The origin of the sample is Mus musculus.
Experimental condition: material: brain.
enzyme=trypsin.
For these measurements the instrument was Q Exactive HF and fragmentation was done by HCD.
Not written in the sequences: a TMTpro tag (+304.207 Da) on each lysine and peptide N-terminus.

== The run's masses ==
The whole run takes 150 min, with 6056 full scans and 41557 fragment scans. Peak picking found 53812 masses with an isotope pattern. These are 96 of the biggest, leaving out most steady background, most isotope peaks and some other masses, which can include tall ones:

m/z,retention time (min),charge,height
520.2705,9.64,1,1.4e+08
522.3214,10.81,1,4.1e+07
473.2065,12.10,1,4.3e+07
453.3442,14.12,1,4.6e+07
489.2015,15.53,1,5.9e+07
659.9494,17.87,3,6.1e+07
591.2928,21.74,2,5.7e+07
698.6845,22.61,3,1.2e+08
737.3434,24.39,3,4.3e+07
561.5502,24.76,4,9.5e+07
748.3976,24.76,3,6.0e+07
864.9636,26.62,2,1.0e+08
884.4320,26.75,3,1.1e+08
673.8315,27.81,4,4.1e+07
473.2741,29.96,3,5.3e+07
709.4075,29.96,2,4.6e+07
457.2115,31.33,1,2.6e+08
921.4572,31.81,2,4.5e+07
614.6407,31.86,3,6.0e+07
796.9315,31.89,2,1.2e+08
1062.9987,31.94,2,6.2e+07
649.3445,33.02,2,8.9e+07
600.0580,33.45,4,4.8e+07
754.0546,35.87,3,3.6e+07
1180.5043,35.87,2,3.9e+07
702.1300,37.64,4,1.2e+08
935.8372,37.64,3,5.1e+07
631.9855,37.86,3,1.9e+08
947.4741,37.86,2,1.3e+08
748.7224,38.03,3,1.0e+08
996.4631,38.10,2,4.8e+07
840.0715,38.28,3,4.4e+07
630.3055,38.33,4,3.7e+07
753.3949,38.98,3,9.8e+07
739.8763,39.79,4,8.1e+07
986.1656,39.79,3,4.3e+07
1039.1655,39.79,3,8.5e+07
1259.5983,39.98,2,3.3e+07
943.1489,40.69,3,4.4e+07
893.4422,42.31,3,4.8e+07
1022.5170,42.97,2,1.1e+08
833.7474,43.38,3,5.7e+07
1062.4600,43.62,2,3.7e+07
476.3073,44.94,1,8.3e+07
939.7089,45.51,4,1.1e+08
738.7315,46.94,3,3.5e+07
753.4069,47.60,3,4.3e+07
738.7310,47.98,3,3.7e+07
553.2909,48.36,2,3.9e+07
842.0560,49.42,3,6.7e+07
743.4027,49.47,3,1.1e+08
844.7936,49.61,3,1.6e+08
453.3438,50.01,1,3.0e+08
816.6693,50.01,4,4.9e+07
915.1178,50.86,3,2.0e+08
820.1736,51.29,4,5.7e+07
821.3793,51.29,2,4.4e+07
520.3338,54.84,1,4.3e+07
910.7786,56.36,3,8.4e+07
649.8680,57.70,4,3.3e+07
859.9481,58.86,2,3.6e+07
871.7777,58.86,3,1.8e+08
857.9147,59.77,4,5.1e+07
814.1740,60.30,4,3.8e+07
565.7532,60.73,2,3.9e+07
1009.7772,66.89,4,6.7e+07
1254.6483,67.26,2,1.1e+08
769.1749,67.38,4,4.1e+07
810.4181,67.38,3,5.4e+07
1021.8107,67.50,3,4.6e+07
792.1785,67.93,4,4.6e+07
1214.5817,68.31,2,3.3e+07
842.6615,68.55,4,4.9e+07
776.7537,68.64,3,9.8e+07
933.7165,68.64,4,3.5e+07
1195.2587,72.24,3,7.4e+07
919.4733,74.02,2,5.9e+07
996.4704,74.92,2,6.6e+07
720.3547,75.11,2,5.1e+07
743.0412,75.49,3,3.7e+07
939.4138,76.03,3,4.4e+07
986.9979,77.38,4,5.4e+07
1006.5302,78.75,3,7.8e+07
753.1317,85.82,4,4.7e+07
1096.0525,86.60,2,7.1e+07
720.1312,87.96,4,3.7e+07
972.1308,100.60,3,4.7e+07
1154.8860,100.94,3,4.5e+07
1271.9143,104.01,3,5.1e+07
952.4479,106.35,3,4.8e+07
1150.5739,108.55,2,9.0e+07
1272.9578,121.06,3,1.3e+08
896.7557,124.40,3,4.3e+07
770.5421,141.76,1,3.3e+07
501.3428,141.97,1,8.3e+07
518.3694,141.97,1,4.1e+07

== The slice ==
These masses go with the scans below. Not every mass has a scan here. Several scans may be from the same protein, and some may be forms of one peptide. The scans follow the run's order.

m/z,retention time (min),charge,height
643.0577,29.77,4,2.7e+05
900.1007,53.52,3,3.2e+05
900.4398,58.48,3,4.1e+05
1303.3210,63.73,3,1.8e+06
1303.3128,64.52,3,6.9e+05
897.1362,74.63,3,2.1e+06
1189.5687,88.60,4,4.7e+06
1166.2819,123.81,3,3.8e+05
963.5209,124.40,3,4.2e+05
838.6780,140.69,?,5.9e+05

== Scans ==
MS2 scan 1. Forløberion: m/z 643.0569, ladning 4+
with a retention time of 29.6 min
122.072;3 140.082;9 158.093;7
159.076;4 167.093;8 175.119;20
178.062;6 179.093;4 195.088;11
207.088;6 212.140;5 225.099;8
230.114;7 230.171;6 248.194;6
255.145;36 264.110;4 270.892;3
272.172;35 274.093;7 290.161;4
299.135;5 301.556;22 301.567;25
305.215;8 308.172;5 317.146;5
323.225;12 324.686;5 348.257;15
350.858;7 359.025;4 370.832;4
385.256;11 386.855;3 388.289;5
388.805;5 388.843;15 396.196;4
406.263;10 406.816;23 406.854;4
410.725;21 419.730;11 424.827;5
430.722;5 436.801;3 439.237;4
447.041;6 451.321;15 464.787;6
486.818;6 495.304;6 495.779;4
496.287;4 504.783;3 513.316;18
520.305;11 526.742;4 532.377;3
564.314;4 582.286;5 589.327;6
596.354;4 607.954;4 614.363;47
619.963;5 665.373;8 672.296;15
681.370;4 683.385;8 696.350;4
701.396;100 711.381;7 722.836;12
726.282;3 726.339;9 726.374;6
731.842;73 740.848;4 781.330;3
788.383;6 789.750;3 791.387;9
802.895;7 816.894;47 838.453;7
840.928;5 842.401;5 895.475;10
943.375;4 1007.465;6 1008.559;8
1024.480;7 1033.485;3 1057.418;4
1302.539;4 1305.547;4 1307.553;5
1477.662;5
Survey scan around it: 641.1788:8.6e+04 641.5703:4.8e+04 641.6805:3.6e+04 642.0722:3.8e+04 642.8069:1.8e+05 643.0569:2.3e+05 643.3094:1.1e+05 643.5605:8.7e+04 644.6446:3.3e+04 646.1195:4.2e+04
Fragment ions:
175.119  y1
272.172  y2
385.256  y3
513.316  y4
614.363  y5
701.396  y6
838.453  y7
419.730  y7 2+
895.475  y8
1008.559  y9
504.783  y9 2+
406.263  b1
520.305  b2
158.093  y1-NH3
255.145  y2-NH3
495.304  y4-H2O
496.287  y4-NH3
596.354  y5-H2O
683.385  y6-H2O
410.725  y7-H2O 2+
439.237  y8-H2O 2+
495.779  y9-H2O 2+
589.327  b3-H3PO4
791.387  b5-H3PO4
1007.465  b7-H3PO4
582.286  b8-H3PO4 2+
731.842  b11-H3PO4 2+
788.383  b12-H3PO4 2+
816.894  b13-H3PO4 2+
167.093  GH-CO internal
195.088  GH internal
207.088  HS-H2O internal
225.099  HS internal
230.114  TQ internal
299.135  STQ-H2O internal
308.172  LGH internal
317.146  STQ internal
305.215  whole tag
Plausible peptides:
* TNS[Phospho]SDSERSPDLGHSTQIPR isolated at M+1, leaning
* TNSS[Phospho]DSERSPDLGHSTQIPR isolated at M+1, doubtful
The doubt is over which residue is modified.
Source protein: Phosphofurin acidic cluster sorting protein 1 (Pacs1, Q8K212)

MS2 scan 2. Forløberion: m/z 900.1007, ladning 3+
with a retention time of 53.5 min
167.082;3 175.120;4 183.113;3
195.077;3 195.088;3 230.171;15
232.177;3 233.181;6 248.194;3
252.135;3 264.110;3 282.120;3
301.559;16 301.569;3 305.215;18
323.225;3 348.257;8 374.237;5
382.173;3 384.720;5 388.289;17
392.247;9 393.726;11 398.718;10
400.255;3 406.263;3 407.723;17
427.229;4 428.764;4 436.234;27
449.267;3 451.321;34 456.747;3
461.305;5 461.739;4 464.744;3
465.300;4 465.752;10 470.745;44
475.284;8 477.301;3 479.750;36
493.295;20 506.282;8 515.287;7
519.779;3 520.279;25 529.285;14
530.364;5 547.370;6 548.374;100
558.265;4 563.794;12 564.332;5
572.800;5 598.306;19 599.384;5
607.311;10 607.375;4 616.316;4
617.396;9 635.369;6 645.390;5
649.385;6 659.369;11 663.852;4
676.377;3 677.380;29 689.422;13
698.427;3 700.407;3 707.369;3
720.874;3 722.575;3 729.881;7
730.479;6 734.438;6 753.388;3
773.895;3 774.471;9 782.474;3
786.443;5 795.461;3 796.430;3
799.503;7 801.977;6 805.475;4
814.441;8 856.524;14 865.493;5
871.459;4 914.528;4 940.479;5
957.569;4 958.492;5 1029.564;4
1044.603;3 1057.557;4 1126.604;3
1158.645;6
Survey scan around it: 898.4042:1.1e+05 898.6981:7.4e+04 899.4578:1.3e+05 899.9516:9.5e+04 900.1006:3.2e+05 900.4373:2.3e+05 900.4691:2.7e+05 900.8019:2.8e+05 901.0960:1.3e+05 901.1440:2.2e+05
Fragment ions:
451.321  y1
548.374  y2
392.247  b1
493.295  b2
677.380  b4
814.441  b5
407.723  b5 2+
871.459  b6
436.234  b6 2+
958.492  b7
479.750  b7 2+
1057.557  b8
529.285  b8 2+
530.364  y2-H2O
617.396  y3-H3PO4
730.479  y4-H3PO4
475.284  b2-H2O
659.369  b4-H2O
796.430  b5-H2O
398.718  b5-H2O 2+
427.229  b6-H2O 2+
940.479  b7-H2O
470.745  b7-H2O 2+
520.279  b8-H2O 2+
563.794  b9-H3PO4 2+
607.311  b10-H3PO4 2+
663.852  b11-H3PO4 2+
720.874  b12-H3PO4 2+
465.300  a2
649.385  a4
786.443  a5
1029.564  a8
195.088  HG internal
264.110  SHG-H2O internal
282.120  SHG internal
305.215  whole tag
Plausible peptides:
* STPSHGSVS[Phospho]SLNSTGSLS[Phospho]PK, tentative
* STPSHGSVSS[Phospho]LNSTGSLS[Phospho]PK, doubtful
* STPSHGSVSSLNSTGS[Phospho]LS[Phospho]PK, doubtful
* STPSHGSVSSLNST[Phospho]GSLS[Phospho]PK, doubtful
The doubt is over which residue is modified.
Source protein: Epidermal growth factor receptor substrate 15-like 1 (Eps15l1, Q60902)

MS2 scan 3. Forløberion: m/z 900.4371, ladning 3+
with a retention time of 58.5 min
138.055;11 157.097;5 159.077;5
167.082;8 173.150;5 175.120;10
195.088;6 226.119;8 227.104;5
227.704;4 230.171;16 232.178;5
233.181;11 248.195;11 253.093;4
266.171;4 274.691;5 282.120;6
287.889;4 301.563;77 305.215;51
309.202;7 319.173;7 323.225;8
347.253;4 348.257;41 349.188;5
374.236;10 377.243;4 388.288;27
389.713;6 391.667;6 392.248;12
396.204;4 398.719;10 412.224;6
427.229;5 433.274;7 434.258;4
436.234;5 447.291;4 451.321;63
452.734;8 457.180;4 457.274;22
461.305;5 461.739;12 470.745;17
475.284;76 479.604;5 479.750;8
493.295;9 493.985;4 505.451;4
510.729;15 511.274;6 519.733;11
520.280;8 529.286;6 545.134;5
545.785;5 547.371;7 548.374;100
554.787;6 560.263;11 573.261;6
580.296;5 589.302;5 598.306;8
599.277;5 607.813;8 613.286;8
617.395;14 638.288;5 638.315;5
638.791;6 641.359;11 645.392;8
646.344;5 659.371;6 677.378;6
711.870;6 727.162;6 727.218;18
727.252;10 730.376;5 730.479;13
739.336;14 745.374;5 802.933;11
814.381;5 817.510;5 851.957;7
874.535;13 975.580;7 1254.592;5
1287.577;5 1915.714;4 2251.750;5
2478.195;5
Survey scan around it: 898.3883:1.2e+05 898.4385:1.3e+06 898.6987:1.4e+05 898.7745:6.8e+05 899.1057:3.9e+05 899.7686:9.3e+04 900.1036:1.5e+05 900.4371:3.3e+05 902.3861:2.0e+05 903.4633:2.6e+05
Fragment ions:
451.321  y1
548.374  y2
274.691  y2 2+
392.248  b1
573.261  b2
519.733  b7 2+
617.395  y3-H3PO4
309.202  y3-H3PO4 2+
349.188  y3-H2O 2+
730.479  y4-H3PO4
817.510  y5-H3PO4
874.535  y6-H3PO4
975.580  y7-H3PO4
475.284  b2-H3PO4
659.371  b4-H3PO4
739.336  b4-H2O
398.719  b5-H3PO4 2+
427.229  b6-H3PO4 2+
470.745  b7-H3PO4 2+
510.729  b7-H2O 2+
520.280  b8-H3PO4 2+
560.263  b8-H2O 2+
282.120  SHG internal
305.215  whole tag
Plausible peptides:
* ST[Phospho]PSHGSVSSLNSTGSLS[Phospho]PK isolated at M+1, leaning
* S[Phospho]TPSHGSVSSLNSTGSLS[Phospho]PK isolated at M+1, doubtful
The doubt is over which residue is modified.
Source protein: Epidermal growth factor receptor substrate 15-like 1 (Eps15l1, Q60902), if the peptide is right

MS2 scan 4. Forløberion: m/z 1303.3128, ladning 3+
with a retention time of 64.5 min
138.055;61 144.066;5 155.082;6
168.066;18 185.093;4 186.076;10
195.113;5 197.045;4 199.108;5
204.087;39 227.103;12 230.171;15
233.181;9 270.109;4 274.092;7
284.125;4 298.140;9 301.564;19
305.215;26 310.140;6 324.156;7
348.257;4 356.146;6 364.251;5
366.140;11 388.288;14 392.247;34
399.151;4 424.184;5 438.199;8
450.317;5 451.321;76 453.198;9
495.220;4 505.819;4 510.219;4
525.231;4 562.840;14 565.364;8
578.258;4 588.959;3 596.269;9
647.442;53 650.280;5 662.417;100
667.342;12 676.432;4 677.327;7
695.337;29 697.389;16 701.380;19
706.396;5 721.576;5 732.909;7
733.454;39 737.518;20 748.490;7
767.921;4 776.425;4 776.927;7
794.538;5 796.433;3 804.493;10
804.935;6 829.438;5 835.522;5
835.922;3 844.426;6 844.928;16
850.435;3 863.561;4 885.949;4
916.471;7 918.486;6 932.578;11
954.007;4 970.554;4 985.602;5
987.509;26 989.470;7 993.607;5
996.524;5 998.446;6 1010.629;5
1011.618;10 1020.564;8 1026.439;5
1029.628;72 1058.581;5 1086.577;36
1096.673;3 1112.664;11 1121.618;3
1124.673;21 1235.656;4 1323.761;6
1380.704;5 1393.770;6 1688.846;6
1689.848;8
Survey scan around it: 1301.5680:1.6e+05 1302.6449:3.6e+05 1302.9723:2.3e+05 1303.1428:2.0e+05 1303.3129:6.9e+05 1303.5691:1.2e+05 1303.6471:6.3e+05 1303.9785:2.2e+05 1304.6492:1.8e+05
Fragment ions:
451.321  y1
565.364  y2
662.417  y3
733.454  y4
804.493  y5
1020.564  y7
1121.618  y8
1235.656  y10
844.426  y14 2+
737.518  b1
794.538  b2
835.922  y14-NH3 2+
863.561  b3-H3PO4
1010.629  b4-H3PO4
505.819  b4-H3PO4 2+
1124.673  b5-H3PO4
562.840  b5-H3PO4 2+
1393.770  b8-H3PO4
697.389  b8-H3PO4 2+
732.909  b9-H3PO4 2+
776.425  b10-H3PO4 2+
1688.846  b11-H2O
804.935  b11-H3PO4 2+
270.109  PGD internal
284.125  GPE internal
298.140  PEA internal
324.156  PPE internal
356.146  PEE internal
453.198  PPEE internal
510.219  PPEEG internal
305.215  whole tag
776.927  b10-H3PO4 2+ 13C
844.928  y14 2+ 13C
1689.848  b11-H2O 13C
Plausible peptides:
* KGS[Phospho]FNPGDASGPEAAGSPPEEGGTSEAAPNK isolated at M+2, confident
Source protein: Rho GTPase activating protein 45 (Arhgap45, D3Z7R7)

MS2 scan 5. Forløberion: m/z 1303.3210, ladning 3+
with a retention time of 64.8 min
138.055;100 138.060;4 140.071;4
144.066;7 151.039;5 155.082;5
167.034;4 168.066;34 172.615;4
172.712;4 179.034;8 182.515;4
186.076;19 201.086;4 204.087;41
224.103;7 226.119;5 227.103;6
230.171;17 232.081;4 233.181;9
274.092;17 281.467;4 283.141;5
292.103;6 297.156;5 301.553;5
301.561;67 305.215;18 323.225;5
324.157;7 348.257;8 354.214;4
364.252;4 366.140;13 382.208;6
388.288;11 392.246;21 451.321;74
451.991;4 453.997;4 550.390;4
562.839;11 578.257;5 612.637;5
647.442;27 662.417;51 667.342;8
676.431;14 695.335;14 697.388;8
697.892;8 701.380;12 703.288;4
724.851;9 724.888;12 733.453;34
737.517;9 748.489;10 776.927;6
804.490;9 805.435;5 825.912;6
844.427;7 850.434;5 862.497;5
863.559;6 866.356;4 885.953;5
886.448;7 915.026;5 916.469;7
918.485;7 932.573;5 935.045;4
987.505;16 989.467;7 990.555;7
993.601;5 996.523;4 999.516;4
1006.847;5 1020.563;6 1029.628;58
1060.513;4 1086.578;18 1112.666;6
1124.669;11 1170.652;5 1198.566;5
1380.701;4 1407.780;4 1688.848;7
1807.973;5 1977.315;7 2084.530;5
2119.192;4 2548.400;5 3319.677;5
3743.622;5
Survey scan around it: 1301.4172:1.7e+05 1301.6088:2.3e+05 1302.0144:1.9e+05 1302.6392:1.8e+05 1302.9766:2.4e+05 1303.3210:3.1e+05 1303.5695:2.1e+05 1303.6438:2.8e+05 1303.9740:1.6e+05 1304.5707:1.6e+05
Fragment ions:
451.321  y1
662.417  y3
733.453  y4
804.490  y5
1020.563  y7
844.427  y14 2+
737.517  b1
863.559  b3-H3PO4
1124.669  b5-H3PO4
562.839  b5-H3PO4 2+
697.388  b8-H3PO4 2+
1198.566  b19-NH3 2+
283.141  APN internal
324.157  PPE internal
305.215  whole tag
697.892  b8-H3PO4 2+ 13C
Plausible peptides:
* KGS[Phospho]FNPGDASGPEAAGSPPEEGGTSEAAPNK isolated at M+2, fairly confident
Source protein: Rho GTPase activating protein 45 (Arhgap45, D3Z7R7)

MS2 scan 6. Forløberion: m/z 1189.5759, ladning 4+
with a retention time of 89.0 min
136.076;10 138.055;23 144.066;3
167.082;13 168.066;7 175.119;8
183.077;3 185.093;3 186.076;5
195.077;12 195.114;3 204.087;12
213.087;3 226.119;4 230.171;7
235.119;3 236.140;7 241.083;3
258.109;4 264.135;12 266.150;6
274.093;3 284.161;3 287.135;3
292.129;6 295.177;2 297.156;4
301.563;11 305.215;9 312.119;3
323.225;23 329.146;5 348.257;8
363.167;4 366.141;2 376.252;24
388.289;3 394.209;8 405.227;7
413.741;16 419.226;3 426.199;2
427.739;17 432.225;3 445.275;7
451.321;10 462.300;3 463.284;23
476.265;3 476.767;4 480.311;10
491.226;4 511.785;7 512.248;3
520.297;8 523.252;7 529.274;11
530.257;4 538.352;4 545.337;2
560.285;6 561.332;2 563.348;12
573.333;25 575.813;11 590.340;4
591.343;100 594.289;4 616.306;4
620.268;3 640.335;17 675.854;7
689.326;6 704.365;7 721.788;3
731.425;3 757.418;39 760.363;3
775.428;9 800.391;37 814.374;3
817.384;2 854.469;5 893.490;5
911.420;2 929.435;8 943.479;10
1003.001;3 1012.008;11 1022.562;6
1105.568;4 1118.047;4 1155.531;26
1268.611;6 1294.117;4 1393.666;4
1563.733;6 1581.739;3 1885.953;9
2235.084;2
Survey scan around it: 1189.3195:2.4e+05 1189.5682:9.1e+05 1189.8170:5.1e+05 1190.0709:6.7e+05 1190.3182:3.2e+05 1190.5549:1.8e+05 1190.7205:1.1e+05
Fragment ions: no ion series assigned
Plausible peptides: none found

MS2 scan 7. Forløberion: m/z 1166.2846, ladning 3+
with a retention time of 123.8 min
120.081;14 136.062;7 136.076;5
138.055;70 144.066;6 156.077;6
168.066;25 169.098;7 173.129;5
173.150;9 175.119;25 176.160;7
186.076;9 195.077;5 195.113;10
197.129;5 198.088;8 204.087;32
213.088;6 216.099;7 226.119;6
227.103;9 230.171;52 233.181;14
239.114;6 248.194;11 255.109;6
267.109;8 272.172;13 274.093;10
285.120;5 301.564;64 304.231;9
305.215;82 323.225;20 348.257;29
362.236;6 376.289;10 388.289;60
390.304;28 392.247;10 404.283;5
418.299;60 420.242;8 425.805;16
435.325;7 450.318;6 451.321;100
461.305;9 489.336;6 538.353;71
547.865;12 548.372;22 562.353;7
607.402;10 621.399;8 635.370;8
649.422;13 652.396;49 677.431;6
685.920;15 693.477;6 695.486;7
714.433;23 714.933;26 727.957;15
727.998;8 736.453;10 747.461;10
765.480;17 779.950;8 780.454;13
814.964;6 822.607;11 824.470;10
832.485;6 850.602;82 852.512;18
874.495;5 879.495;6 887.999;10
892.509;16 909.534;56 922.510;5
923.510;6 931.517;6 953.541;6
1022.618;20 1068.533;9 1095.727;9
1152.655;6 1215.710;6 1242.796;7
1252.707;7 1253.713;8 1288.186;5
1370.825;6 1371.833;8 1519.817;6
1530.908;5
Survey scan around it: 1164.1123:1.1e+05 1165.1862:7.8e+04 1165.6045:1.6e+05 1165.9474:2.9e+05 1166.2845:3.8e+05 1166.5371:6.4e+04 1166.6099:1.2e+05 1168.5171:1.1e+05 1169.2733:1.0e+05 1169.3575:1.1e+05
Fragment ions:
451.321  y1
538.353  y2
652.396  y3
765.480  y4
852.512  y5
909.534  y6
1022.618  y7
1252.707  y9
418.299  b1
850.602  b2
425.805  b2 2+
547.865  b4 2+
621.399  b5 2+
1370.825  b6
685.920  b6 2+
714.433  b7 2+
779.950  b8 2+
635.370  y3-NH3
892.509  y6-NH3
390.304  a1
822.607  a2
198.088  SQ-H2O internal
216.099  SQ internal
677.431  KPF internal
120.081  imm. F
305.215  whole tag
548.372  b4 2+ 13C
714.933  b7 2+ 13C
780.454  b8 2+ 13C
1253.713  y9 13C
1371.833  b6 13C
Plausible peptides:
* LKPFFEGMSQSS[Phospho]SQTEIGSLNSK isolated at M+2, doubtful
* LKPFFEGMS[Phospho]QSSSQTEIGSLNSK isolated at M+2, doubtful
* LKPFFEGMSQS[Phospho]SSQTEIGSLNSK isolated at M+2, doubtful
* LKPFFEGMSQSSS[Phospho]QTEIGSLNSK isolated at M+2, doubtful
The doubt is over which residue is modified.
Source protein: Phosphofurin acidic cluster sorting protein 1 (Pacs1, Q8K212)

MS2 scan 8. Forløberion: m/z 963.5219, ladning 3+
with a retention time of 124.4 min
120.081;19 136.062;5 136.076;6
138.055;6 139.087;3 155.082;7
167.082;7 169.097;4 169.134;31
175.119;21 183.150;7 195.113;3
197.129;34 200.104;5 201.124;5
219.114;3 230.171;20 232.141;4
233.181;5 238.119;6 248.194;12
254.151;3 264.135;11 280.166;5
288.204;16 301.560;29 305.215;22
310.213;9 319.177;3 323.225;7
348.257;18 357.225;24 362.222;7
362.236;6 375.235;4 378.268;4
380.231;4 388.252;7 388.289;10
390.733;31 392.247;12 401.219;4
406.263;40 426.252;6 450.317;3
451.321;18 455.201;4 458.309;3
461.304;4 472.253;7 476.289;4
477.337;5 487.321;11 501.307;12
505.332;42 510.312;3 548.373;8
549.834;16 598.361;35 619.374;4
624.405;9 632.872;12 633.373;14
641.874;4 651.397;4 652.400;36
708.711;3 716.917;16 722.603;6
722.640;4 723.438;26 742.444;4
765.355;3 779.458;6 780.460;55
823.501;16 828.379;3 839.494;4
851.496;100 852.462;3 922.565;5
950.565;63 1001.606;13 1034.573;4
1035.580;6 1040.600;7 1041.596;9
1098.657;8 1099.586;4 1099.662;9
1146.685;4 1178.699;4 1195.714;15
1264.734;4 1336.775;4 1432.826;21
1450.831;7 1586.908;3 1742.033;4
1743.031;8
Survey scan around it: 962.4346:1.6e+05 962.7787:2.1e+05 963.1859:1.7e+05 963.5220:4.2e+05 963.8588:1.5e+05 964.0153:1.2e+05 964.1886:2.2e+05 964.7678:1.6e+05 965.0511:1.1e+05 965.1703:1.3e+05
Fragment ions:
175.119  y1
288.204  y2
455.201  y3
1099.586  y6
406.263  b1
505.332  b2
652.400  b3
723.438  b4
780.460  b5
851.496  b6
950.565  b7
1146.685  b9
357.225  y3-H3PO4
472.253  y4-H3PO4
1001.606  y6-H3PO4
501.307  y6-H3PO4 2+
1098.657  y7-H3PO4
549.834  y7-H3PO4 2+
1195.714  y8-H3PO4
598.361  y8-H3PO4 2+
487.321  b2-H2O
378.268  a1
477.337  a2
624.405  a3
823.501  a6
922.565  a7
169.097  PA internal
169.134  VP-CO internal
195.113  PP internal
197.129  VP internal
200.104  AGA internal
219.114  FA internal
310.213  PVL internal
742.444  PPKD internal
839.494  PPPKD internal
120.081  imm. F
305.215  whole tag
1099.662  y7-H3PO4 13C
Plausible peptides:
* TVFAGAVPVLPAS[Phospho]PPPKDS[Phospho]LR isolated at M+1, confident
Source protein: Epidermal growth factor receptor substrate 15-like 1 (Eps15l1, Q60902)

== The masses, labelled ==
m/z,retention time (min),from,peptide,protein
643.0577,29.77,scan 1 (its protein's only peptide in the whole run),TNS[Phospho]SDSERSPDLGHSTQIPR isolated at M+1 (site uncertain),Pacs1 (rests on one peptide)
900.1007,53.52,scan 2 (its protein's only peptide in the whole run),STPSHGSVS[Phospho]SLNSTGSLS[Phospho]PK (site uncertain),Eps15l1 (rests on one peptide)
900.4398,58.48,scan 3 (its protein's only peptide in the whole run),ST[Phospho]PSHGSVSSLNSTGSLS[Phospho]PK isolated at M+1 (uncertain),"Eps15l1, if the peptide is right (rests on one peptide)"
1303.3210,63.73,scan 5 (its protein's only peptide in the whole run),KGS[Phospho]FNPGDASGPEAAGSPPEEGGTSEAAPNK isolated at M+2,Arhgap45 (rests on one peptide)
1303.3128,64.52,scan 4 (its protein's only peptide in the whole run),KGS[Phospho]FNPGDASGPEAAGSPPEEGGTSEAAPNK isolated at M+2,Arhgap45 (rests on one peptide)
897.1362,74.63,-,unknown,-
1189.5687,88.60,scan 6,unknown,-
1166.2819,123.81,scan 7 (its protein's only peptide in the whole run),LKPFFEGMSQSS[Phospho]SQTEIGSLNSK isolated at M+2 (site uncertain),Pacs1 (rests on one peptide)
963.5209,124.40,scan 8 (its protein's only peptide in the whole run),TVFAGAVPVLPAS[Phospho]PPPKDS[Phospho]LR isolated at M+1,Eps15l1 (rests on one peptide)
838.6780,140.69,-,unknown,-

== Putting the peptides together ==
- Scans 1 and 7: 2 peptides of Phosphofurin acidic cluster sorting protein 1 (Pacs1, Q8K212). These scans cover residues 397-419 and 524-543 of its 961 residues.
- Scans 2 and 8: 2 peptides of Epidermal growth factor receptor substrate 15-like 1 (Eps15l1, Q60902). These scans cover residues 217-257 of its 907 residues. Scan 3 may belong here too.